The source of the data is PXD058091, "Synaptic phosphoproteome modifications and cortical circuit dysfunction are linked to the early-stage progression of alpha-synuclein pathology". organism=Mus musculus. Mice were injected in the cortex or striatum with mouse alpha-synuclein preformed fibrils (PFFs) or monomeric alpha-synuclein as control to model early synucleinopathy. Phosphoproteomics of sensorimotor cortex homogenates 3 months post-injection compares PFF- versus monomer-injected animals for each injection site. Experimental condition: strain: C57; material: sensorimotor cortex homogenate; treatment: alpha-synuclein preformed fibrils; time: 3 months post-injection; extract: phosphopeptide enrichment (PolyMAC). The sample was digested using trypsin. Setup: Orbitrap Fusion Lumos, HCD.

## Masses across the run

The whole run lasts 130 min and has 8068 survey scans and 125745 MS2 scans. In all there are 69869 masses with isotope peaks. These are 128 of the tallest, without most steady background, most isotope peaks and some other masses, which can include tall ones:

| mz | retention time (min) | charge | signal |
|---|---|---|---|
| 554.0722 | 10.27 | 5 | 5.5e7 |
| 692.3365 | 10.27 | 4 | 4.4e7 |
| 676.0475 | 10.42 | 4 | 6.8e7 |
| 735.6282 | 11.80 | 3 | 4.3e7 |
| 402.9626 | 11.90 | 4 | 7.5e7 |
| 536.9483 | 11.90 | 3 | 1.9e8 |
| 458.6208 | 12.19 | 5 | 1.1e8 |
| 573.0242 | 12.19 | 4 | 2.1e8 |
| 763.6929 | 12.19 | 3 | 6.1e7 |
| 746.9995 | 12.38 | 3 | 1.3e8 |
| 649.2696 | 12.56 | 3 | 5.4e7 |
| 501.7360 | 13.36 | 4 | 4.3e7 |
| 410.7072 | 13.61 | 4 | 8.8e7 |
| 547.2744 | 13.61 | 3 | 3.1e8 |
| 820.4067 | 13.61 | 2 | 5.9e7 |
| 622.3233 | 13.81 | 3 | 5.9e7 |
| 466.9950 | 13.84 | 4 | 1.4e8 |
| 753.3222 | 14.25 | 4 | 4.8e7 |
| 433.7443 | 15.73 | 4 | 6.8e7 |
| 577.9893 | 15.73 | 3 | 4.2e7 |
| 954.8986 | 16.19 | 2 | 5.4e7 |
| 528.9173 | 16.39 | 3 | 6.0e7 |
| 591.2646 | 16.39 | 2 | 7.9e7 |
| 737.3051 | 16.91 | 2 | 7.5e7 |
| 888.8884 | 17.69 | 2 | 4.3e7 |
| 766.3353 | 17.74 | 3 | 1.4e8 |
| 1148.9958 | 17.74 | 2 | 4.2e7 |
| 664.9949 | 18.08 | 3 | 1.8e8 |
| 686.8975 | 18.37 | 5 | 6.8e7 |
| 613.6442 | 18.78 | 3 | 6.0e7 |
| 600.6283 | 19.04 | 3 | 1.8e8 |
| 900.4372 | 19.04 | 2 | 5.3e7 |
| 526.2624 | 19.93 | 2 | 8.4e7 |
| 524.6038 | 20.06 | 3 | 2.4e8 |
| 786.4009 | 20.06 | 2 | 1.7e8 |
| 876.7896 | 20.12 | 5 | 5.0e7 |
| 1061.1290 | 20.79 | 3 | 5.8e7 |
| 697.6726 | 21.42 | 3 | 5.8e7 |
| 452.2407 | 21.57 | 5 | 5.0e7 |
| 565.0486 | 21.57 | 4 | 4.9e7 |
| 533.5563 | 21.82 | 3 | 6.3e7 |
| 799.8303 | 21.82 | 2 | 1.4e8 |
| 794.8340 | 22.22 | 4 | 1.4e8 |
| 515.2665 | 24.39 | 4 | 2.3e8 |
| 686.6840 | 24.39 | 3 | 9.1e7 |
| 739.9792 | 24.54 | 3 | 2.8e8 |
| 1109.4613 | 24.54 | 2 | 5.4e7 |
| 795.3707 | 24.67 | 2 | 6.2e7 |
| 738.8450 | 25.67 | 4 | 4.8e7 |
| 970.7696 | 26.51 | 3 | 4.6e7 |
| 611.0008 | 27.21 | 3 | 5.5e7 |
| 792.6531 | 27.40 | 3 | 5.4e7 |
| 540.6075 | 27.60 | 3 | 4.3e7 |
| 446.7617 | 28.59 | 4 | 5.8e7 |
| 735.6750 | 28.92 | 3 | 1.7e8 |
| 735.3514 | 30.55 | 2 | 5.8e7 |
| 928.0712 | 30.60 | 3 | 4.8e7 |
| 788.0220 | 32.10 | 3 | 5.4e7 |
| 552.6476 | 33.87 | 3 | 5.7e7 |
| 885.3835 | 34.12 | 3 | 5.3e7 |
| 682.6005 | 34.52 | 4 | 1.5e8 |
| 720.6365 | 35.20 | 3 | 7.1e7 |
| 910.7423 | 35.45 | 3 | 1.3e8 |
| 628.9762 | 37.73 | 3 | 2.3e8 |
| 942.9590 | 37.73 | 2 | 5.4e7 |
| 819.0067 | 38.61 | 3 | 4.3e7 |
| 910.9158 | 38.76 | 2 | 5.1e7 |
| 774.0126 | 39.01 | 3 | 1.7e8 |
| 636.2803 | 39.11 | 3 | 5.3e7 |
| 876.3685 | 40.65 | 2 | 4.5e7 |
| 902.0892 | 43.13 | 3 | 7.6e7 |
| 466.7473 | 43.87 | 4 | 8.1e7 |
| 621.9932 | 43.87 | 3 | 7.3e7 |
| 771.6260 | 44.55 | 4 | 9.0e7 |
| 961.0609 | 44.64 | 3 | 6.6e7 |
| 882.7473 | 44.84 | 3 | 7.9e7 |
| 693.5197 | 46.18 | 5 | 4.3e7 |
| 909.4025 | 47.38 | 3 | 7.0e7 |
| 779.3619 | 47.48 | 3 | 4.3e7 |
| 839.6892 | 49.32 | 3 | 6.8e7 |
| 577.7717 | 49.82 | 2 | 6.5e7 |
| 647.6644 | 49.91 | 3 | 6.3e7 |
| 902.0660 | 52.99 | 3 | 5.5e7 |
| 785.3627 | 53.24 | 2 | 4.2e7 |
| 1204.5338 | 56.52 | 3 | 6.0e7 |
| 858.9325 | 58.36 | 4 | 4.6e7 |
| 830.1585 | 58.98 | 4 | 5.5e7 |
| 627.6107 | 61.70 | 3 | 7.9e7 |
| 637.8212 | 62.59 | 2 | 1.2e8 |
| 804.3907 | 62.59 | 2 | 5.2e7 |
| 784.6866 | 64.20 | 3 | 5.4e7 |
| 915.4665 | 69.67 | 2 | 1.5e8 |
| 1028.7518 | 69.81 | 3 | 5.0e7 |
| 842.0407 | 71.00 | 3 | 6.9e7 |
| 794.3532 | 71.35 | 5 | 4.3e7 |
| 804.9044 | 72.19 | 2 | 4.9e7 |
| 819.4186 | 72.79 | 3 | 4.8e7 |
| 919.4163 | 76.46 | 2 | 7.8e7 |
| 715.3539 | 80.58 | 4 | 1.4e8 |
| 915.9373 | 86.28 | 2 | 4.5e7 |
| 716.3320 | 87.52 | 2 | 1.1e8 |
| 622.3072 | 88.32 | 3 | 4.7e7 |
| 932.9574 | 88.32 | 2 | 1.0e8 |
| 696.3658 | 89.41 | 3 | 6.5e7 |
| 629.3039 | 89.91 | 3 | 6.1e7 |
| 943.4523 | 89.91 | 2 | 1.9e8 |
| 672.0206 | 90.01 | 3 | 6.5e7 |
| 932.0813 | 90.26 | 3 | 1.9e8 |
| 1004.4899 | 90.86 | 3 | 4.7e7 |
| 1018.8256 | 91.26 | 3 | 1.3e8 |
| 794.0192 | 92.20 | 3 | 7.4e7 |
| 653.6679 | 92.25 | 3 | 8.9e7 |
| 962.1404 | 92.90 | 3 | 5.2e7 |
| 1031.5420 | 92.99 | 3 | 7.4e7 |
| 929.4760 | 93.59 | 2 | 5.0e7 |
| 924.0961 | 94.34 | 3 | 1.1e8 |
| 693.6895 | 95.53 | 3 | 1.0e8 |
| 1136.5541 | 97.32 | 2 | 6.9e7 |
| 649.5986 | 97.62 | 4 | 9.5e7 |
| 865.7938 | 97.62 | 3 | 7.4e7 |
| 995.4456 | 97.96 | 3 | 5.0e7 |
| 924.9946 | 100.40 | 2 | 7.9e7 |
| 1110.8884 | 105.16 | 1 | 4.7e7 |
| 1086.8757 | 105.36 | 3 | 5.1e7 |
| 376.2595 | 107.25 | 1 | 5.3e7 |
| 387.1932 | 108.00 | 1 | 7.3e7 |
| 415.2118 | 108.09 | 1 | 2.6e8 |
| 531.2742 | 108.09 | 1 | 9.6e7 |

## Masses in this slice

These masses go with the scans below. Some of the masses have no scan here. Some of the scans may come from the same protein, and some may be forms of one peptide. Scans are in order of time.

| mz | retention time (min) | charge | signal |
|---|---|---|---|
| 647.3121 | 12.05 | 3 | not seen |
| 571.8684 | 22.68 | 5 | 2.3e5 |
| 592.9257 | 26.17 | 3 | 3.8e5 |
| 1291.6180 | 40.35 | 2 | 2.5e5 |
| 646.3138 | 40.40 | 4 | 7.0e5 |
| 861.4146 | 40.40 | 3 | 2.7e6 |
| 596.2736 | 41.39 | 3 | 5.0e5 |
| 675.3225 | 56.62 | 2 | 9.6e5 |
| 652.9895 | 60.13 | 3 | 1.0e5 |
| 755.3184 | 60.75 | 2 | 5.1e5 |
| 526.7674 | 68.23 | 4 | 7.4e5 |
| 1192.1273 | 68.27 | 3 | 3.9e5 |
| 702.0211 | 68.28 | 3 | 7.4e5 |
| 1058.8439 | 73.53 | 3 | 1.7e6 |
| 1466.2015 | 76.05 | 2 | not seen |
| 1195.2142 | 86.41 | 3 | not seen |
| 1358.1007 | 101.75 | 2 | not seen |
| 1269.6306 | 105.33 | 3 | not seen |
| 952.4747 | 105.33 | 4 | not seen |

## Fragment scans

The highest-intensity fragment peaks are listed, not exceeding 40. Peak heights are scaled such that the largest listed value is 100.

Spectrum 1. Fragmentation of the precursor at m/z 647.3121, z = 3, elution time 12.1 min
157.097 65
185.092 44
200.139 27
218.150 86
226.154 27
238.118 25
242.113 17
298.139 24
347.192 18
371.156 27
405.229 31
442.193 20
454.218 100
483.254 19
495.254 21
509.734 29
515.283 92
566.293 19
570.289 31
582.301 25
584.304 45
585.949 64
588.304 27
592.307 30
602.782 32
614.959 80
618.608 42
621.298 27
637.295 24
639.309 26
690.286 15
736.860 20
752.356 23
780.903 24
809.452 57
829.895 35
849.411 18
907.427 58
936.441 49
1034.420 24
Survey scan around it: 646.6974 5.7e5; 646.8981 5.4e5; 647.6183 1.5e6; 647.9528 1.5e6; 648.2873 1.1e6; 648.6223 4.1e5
Top candidate: LSDSSFVANLPNGYMPDL
Posterior probability: 50%
Close rivals: anything else (50%)
Fragment assignments:
* 637.295 = b6
* 298.139 = b3-18

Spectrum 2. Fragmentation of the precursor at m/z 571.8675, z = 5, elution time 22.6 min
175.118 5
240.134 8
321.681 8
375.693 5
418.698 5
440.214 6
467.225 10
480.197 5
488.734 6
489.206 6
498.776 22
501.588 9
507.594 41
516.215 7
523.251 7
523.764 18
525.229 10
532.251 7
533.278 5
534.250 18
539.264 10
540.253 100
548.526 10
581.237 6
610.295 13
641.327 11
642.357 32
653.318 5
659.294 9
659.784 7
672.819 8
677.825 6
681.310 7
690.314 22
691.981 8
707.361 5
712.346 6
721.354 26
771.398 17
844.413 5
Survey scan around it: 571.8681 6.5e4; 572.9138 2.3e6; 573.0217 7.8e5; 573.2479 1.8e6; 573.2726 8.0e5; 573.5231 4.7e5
Top candidate: RQLS[Phospho]HDQESVGPPSLDGQHSSKTER
Posterior probability: 75%
Close rivals: RQLSHDQES[Phospho]VGPPSLDGQHSSKTER (15%)
Positional isomers that this scan does not fully resolve.
Fragment assignments for the first candidate:
* 175.118 = y1
* 707.361 = y6
* 844.413 = y7
* 672.819 = y12^2+
* 721.354 = y13^2+
* 581.237 = b9^2+
* 659.294 = b11^2+
* 712.346 = y13-18^2+
* 488.734 = b8-98^2+
* 532.251 = b9-98^2+
* 610.295 = b11-98^2+

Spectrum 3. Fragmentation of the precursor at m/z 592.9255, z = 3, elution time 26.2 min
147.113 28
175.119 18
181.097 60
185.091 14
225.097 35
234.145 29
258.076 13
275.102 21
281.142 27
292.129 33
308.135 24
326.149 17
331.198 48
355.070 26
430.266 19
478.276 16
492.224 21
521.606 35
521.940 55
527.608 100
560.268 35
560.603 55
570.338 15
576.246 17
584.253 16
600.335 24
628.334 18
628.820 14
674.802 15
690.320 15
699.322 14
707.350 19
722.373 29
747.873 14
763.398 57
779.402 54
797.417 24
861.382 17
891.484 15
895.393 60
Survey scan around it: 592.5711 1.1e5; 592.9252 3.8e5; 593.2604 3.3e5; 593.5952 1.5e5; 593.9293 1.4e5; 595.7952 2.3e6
Top candidate: HSTPS[Phospho]PTKYSLS[Phospho]PSK
Posterior probability: 70%
Close rivals: HSTPS[Phospho]PTKYS[Phospho]LSPSK (15%); HST[Phospho]PSPTKYSLS[Phospho]PSK (10%)
Positional isomers that this scan does not fully resolve.
Fragment assignments for the first candidate:
* 147.113 = y1
* 234.145 = y2
* 331.198 = y3
* 861.382 = y7
* 225.097 = b2
* 326.149 = b3
* 600.335 = y6-98
* 763.398 = y7-98
* 891.484 = y8-98
* 308.135 = b3-18
* 492.224 = b5-98
* 690.320 = b7-98
* 674.802 = b12-98^2+
* 560.268 = precursor-98^3+
* 560.603 = precursor-98^3+ M+1

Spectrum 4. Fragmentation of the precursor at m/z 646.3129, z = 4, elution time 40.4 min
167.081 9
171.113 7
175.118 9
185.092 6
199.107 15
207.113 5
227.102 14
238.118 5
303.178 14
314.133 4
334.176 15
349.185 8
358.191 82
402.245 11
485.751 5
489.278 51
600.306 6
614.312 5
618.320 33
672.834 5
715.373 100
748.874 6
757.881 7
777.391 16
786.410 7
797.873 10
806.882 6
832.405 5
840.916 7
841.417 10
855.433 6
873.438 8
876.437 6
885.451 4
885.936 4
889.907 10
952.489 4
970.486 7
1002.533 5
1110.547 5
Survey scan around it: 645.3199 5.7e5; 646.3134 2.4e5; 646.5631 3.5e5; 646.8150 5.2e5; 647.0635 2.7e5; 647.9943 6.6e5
Top candidate: GIYASERPKSLGDAS[Phospho]PSAPESVGAR
Posterior probability: 85%
Close rivals: GIYASERPKS[Phospho]LGDASPSAPESVGAR (10%)
Positional isomers that this scan does not fully resolve.
Fragment assignments for the first candidate:
* 175.118 = y1
* 303.178 = y3
* 402.245 = y4
* 489.278 = y5
* 618.320 = y6
* 715.373 = y7
* 358.191 = y7^2+
* 786.410 = y8
* 873.438 = y9
* 970.486 = y10
* 485.751 = y10^2+
* 171.113 = b2
* 334.176 = b3
* 777.391 = b7
* 1002.533 = b9
* 600.306 = y6-18
* 349.185 = y7-18^2+
* 855.433 = y9-18
* 952.489 = y10-18
* 1110.547 = y12-98
* 757.881 = b15-98^2+
* 797.873 = b15-18^2+
* 889.907 = b17-18^2+
* 885.451 = b18-98^2+
* 167.081 = internal-PS-18
* 185.092 = internal-PS
* 199.107 = internal-PE-28
* 227.102 = internal-PE
* 314.133 = internal-PES

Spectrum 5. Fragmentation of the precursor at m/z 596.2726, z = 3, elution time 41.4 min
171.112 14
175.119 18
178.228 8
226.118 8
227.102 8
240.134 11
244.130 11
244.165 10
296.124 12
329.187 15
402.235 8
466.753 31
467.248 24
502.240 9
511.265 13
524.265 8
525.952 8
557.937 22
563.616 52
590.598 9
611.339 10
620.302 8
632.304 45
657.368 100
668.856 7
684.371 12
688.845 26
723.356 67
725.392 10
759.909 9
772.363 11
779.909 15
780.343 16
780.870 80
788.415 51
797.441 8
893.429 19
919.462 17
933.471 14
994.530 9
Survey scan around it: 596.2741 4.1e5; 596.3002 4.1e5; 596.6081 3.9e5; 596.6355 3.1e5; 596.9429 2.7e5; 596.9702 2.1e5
Top candidate: KDS[Phospho]ISEDEMVLRER
Posterior probability: 99%
Close rivals: -
Fragment assignments:
* 175.119 = y1
* 402.235 = y6^2+
* 466.753 = y7^2+
* 524.265 = y8^2+
* 632.304 = y10^2+
* 688.845 = y11^2+
* 244.130 = b2
* 723.356 = y12-98^2+
* 780.870 = y13-98^2+
* 226.118 = b2-18
* 227.102 = b2-17
* 563.616 = precursor-98^3+
* 590.598 = precursor-17^3+

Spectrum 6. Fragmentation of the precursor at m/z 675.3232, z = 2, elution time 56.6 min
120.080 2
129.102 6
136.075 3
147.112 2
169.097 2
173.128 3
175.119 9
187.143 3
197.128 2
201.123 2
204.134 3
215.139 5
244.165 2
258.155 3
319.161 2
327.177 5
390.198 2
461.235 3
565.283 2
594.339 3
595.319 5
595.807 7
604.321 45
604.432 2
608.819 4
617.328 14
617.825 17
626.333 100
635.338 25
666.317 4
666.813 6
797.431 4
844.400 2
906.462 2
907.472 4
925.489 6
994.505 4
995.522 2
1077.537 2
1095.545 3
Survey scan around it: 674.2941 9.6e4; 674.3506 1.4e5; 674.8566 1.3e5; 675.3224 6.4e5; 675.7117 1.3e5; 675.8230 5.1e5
Top candidate: RTS[Phospho]QGFGFTLR
Posterior probability: 98%
Close rivals: -
Fragment assignments:
* 175.119 = y1
* 797.431 = y7
* 925.489 = y8
* 258.155 = b2
* 907.472 = y8-18
* 994.505 = y9-98
* 1095.545 = y10-98
* 327.177 = b3-98
* 1077.537 = b10-98
* 626.333 = precursor-98^2+
* 666.317 = precursor-18^2+
* 666.813 = precursor-17^2+
* 187.143 = internal-TL-28
* 197.128 = internal-TL-18
* 215.139 = internal-TL
* 120.080 = F immonium

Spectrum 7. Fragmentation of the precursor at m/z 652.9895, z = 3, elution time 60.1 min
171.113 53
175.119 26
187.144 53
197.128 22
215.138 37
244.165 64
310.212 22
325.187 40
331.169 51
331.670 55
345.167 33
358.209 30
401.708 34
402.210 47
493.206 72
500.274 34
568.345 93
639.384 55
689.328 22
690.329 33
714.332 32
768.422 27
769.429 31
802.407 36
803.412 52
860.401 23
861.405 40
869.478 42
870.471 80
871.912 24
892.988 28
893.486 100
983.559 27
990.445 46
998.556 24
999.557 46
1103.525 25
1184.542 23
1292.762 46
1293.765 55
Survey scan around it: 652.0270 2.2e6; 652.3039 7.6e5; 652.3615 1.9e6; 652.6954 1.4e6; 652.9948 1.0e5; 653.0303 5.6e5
Top candidate: TLMALGSVAVTKDDGC[Carbamidomethyl]YR
Posterior probability: 60%
Close rivals: anything else (40%)
Fragment assignments:
* 175.119 = y1
* 1184.542 = y10
* 714.332 = y13^2+
* 871.912 = y16^2+
* 215.138 = b2
* 197.128 = b2-18
* 187.144 = a2
Apparently also in the isolation window: VAPEEHPVLLTEAPLNPK [z=3] - b2 171.113, y2 244.165, y3 358.209, y5 568.345, y6 639.384, y7 768.422, y8 869.478

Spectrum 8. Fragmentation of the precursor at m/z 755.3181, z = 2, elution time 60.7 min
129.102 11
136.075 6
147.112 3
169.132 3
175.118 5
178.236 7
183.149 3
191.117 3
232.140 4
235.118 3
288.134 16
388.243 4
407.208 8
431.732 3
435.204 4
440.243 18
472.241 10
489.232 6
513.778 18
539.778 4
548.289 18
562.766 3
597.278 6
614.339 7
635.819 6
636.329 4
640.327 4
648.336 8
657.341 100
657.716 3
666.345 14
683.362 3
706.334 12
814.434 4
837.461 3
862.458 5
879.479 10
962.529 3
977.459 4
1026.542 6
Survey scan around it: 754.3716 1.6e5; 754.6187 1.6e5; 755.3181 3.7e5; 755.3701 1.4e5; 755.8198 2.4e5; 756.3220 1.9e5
Top candidate: AFS[Phospho]FPVS[Phospho]PERGR
Posterior probability: 99%
Close rivals: -
Fragment assignments:
* 175.118 = y1
* 232.140 = y2
* 388.243 = y3
* 614.339 = y5
* 977.459 = y8
* 489.232 = y8^2+
* 562.766 = y9^2+
* 683.362 = y6-98
* 879.479 = y8-98
* 440.243 = y8-98^2+
* 1026.542 = y9-98
* 513.778 = y9-98^2+
* 597.278 = y10-98^2+
* 288.134 = b3-98
* 435.204 = b4-98
* 191.117 = a2
* 706.334 = precursor-98^2+

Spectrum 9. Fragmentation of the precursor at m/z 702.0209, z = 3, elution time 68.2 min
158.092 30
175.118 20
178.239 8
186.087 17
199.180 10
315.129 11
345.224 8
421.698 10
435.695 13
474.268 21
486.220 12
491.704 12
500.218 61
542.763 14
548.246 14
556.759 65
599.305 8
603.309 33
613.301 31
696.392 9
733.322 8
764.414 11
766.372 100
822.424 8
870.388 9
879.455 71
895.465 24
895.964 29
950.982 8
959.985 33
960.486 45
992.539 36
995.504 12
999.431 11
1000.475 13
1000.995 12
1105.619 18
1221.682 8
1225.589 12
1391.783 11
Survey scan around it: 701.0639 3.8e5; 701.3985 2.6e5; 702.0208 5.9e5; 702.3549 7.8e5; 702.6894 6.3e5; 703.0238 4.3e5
Top candidate: NAEFDRHELLIYEEVAR
Posterior probability: 99%
Close rivals: -
Fragment assignments:
* 175.118 = y1
* 345.224 = y3
* 474.268 = y4
* 603.309 = y5
* 766.372 = y6
* 879.455 = y7
* 992.539 = y8
* 1105.619 = y9
* 764.414 = y12^2+
* 895.465 = y14^2+
* 959.985 = y15^2+
* 995.504 = y16^2+
* 186.087 = b2
* 315.129 = b3
* 733.322 = b6
* 870.388 = b7
* 435.695 = b7^2+
* 999.431 = b8
* 500.218 = b8^2+
* 556.759 = b9^2+
* 1225.589 = b10
* 613.301 = b10^2+
* 950.982 = y15-18^2+
* 491.704 = b8-17^2+
* 548.246 = b9-17^2+
* 158.092 = a2
* 895.964 = y14^2+ M+1
* 960.486 = y15^2+ M+1

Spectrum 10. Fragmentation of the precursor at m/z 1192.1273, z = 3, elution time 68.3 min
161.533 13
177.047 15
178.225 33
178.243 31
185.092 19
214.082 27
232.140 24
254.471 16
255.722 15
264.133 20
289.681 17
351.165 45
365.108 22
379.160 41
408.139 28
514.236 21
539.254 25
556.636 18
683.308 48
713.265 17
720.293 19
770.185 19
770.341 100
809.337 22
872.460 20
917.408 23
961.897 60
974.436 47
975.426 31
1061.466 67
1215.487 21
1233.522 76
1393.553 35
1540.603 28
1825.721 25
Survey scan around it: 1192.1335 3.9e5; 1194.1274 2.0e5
Top candidate: SSGFYEDPSSTGGPDS[Phospho]PPSTFC[Carbamidomethyl]GDSGFSGSGSYGR isolated at M+1
Posterior probability: 45%
Close rivals: SSGFYEDPS[Phospho]STGGPDSPPSTFC[Carbamidomethyl]GDSGFSGSGSYGR isolated at M+1 (20%); SSGFYEDPSS[Phospho]TGGPDSPPSTFC[Carbamidomethyl]GDSGFSGSGSYGR isolated at M+1 (10%); SSGFYEDPSST[Phospho]GGPDSPPSTFC[Carbamidomethyl]GDSGFSGSGSYGR isolated at M+1 (5%); anything else (20%)
Positional isomers that this scan does not fully resolve.
Fragment assignments for the first candidate:
* 232.140 = y2
* 539.254 = y5
* 683.308 = y7
* 770.341 = y8
* 917.408 = y9
* 974.436 = y10
* 1061.466 = y11
* 1233.522 = y13
* 1393.553 = y14
* 1540.603 = y15
* 1825.721 = y18
* 961.897 = y19^2+
* 379.160 = b4
* 1215.487 = b12
* 214.082 = b3-18
* 351.165 = a4
* 185.092 = internal-PS
* 408.139 = internal-YED

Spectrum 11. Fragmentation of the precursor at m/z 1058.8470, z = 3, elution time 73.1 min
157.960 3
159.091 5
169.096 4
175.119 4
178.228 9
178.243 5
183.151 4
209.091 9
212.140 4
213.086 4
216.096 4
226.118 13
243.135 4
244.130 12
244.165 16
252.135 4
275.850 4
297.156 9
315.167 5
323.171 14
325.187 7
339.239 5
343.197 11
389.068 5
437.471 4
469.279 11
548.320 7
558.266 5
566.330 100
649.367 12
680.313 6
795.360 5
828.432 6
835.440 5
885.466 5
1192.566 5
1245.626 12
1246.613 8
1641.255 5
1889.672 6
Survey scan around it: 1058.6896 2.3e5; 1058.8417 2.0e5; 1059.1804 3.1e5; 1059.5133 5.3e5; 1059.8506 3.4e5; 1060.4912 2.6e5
Top candidate: DKVATLAEGKEWSLESSPAQNWT[Phospho]PPQPK
Posterior probability: 85%
Close rivals: anything else (15%)
Fragment assignments:
* 244.165 = y2
* 469.279 = y4
* 566.330 = y5
* 244.130 = b2
* 343.197 = b3
* 885.466 = b9
* 649.367 = y6-98
* 835.440 = y7-98
* 1245.626 = y11-98
* 226.118 = b2-18
* 325.187 = b3-18
* 169.096 = internal-PA
* 243.135 = internal-LE
* 297.156 = internal-PAQ
* 315.167 = internal-EGK
* 323.171 = internal-PPQ
* 159.091 = W immonium

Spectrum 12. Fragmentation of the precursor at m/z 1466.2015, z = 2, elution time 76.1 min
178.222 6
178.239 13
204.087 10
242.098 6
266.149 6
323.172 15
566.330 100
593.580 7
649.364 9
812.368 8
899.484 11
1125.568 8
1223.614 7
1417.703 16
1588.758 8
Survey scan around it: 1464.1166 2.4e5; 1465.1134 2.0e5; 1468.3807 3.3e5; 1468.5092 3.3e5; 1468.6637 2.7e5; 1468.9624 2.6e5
Top candidate: VATLAEGKEWSLESSPAQNWT[Phospho]PPQPK
Posterior probability: 35%
Close rivals: VATLAEGKEWSLESS[Phospho]PAQNWTPPQPK (15%); anything else (50%)
Positional isomers that this scan does not fully resolve.
Fragment assignments for the first candidate:
* 566.330 = y5
* 899.484 = b9
* 1588.758 = b15
* 649.364 = y6-98
* 323.172 = internal-PPQ

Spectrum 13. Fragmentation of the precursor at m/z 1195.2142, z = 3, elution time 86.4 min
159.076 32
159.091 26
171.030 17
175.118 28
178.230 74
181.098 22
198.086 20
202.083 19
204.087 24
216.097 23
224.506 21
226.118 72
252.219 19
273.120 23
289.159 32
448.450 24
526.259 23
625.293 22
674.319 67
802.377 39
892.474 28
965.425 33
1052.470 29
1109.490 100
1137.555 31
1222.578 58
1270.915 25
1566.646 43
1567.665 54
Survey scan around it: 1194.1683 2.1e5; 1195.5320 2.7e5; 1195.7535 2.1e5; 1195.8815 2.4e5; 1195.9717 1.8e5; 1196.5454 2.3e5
Top candidate: ASGQPQSAAASGDKAFEDWLNDDLGSYQGAQENR
Posterior probability: 90%
Close rivals: -
Fragment assignments:
* 175.118 = y1
* 289.159 = y2
* 674.319 = y6
* 802.377 = y7
* 1052.470 = y9
* 1109.490 = y10
* 1222.578 = y11
* 159.076 = b2
* 216.097 = b3
* 198.086 = b3-18
* 226.118 = internal-QP
* 273.120 = internal-SGQ
* 526.259 = internal-PQSAAA
* 159.091 = W immonium

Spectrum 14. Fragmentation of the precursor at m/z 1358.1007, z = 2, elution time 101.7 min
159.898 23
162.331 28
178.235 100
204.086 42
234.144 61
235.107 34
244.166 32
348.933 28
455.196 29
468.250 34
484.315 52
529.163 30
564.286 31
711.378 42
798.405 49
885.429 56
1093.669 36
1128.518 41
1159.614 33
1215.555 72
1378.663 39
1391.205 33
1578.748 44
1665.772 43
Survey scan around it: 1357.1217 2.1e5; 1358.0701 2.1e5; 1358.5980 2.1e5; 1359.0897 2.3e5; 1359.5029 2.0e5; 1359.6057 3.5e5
Top candidate: EDDFLNNAMSSLYSGWSSFTTGASK
Posterior probability: 90%
Close rivals: -
Fragment assignments:
* 234.144 = y2
* 711.378 = y7
* 798.405 = y8
* 885.429 = y9
* 1128.518 = y11
* 1215.555 = y12
* 1578.748 = y15
* 1665.772 = y16
* 235.107 = internal-SF

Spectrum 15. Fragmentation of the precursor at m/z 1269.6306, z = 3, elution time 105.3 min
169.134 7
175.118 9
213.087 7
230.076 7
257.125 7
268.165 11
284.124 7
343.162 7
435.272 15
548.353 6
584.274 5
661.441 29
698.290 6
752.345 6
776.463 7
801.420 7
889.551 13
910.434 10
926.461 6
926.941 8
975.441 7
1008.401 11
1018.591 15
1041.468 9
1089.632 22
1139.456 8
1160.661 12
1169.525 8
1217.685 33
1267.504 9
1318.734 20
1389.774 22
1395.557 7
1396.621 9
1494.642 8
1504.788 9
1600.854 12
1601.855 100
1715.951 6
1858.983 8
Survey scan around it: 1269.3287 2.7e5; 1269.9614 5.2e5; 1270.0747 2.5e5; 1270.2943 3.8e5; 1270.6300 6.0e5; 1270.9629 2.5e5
Top candidate: PVAATNS[Phospho]ESAMQQVLDNLGSLPNATGAAELDLIFLR
Posterior probability: 45%
Close rivals: PVAAT[Phospho]NSESAMQQVLDNLGSLPNATGAAELDLIFLR (35%); PVAATNSES[Phospho]AMQQVLDNLGSLPNATGAAELDLIFLR (15%)
Positional isomers that this scan does not fully resolve.
Fragment assignments for the first candidate:
* 175.118 = y1
* 435.272 = y3
* 548.353 = y4
* 661.441 = y5
* 776.463 = y6
* 889.551 = y7
* 1018.591 = y8
* 1089.632 = y9
* 1160.661 = y10
* 1217.685 = y11
* 1318.734 = y12
* 1389.774 = y13
* 1600.854 = y15
* 268.165 = b3
* 1008.401 = b10
* 1139.456 = b11
* 1267.504 = b12
* 1395.557 = b13
* 1494.642 = b14
* 752.345 = b8-98
* 910.434 = b10-98
* 1041.468 = b11-98
* 1169.525 = b12-98
* 169.134 = a2
* 230.076 = internal-DN
* 257.125 = internal-QQ
* 343.162 = internal-LDN

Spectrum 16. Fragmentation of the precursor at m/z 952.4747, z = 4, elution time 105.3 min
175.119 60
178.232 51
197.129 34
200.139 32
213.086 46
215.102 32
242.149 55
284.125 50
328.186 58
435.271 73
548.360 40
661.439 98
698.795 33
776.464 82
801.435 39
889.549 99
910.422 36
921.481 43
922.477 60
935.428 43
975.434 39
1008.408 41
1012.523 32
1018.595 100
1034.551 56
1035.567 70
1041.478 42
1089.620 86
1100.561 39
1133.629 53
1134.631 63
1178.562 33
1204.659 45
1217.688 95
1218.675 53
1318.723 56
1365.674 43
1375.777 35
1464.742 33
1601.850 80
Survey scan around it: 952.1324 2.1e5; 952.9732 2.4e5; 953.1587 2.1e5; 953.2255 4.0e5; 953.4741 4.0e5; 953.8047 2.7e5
Top candidate: PVAATNS[Phospho]ESAMQQVLDNLGSLPNATGAAELDLIFLR
Posterior probability: 45%
Close rivals: PVAAT[Phospho]NSESAMQQVLDNLGSLPNATGAAELDLIFLR (30%); PVAATNSES[Phospho]AMQQVLDNLGSLPNATGAAELDLIFLR (10%)
Positional isomers that this scan does not fully resolve.
Fragment assignments for the first candidate:
* 175.119 = y1
* 435.271 = y3
* 548.360 = y4
* 661.439 = y5
* 776.464 = y6
* 889.549 = y7
* 1018.595 = y8
* 1089.620 = y9
* 1217.688 = y11
* 1318.723 = y12
* 197.129 = b2
* 1008.408 = b10
* 1034.551 = y20-17^2+
* 910.422 = b10-98
* 242.149 = internal-VAA
* 328.186 = internal-VLD

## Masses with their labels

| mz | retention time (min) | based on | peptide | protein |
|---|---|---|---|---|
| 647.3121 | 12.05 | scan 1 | LSDSSFVANLPNGYMPDL (only a guess) | Syn3, if the peptide is right |
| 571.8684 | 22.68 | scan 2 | RQLS[Phospho]HDQESVGPPSLDGQHSSKTER (site uncertain) | Arhgap21 |
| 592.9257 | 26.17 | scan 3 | HSTPS[Phospho]PTKYSLS[Phospho]PSK (site uncertain) | Ranbp2 |
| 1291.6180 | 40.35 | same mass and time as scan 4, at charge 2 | GIYASERPKSLGDAS[Phospho]PSAPESVGAR (site uncertain) | Dact3 |
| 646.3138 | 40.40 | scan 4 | GIYASERPKSLGDAS[Phospho]PSAPESVGAR (site uncertain) | Dact3 |
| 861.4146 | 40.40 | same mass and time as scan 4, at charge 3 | GIYASERPKSLGDAS[Phospho]PSAPESVGAR (site uncertain) | Dact3 |
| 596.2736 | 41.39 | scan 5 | KDS[Phospho]ISEDEMVLRER | Wdtc1 |
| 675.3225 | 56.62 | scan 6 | RTS[Phospho]QGFGFTLR | Arhgap21 |
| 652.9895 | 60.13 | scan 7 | TLMALGSVAVTKDDGC[Carbamidomethyl]YR (uncertain) | Tagln3, if the peptide is right |
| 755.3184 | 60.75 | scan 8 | AFS[Phospho]FPVS[Phospho]PERGR | Dact3 |
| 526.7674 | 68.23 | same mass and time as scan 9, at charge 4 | NAEFDRHELLIYEEVAR | Mpp2 |
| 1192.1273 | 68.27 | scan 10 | SSGFYEDPSSTGGPDS[Phospho]PPSTFC[Carbamidomethyl]GDSGFSGSGSYGR isolated at M+1 (site uncertain) | Dact3 |
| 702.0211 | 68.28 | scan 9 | NAEFDRHELLIYEEVAR | Mpp2 |
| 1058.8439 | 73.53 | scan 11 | DKVATLAEGKEWSLESSPAQNWT[Phospho]PPQPK | Arfgap1 |
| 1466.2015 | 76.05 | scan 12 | VATLAEGKEWSLESSPAQNWT[Phospho]PPQPK (only a guess) | Arfgap1, if the peptide is right |
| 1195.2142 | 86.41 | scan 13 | ASGQPQSAAASGDKAFEDWLNDDLGSYQGAQENR | Arfgap1 |
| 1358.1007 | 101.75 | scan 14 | EDDFLNNAMSSLYSGWSSFTTGASK | Arfgap1 |
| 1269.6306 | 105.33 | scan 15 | PVAATNS[Phospho]ESAMQQVLDNLGSLPNATGAAELDLIFLR (site uncertain) | Mpp2 |
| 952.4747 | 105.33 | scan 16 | PVAATNS[Phospho]ESAMQQVLDNLGSLPNATGAAELDLIFLR (site uncertain) | Mpp2 |

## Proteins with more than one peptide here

- Scans 2 and 6: 2 peptides of Rho GTPase-activating protein 21 (Arhgap21, Q6DFV3). These scans cover residues 61-71 and 848-872 of its 1945 residues.
- Scans 4, 8 and 10: 3 peptides of Dapper homolog 3 (Dact3, Q0PHV7). These scans cover residues 4-15, 114-148 and 156-180 of its 610 residues.
- Scans 9, 15 and 16: 2 peptides of MAGUK p55 subfamily member 2 (Mpp2, Q9WV34). These scans cover residues 2-37 and 328-344 of its 552 residues.
- Scans 11, 13 and 14: 3 peptides of ADP-ribosylation factor GTPase-activating protein 1 (Arfgap1, Q9EPJ9). These scans cover residues 113-140, 149-182 and 196-220 of its 414 residues. Scan 12 may belong here too.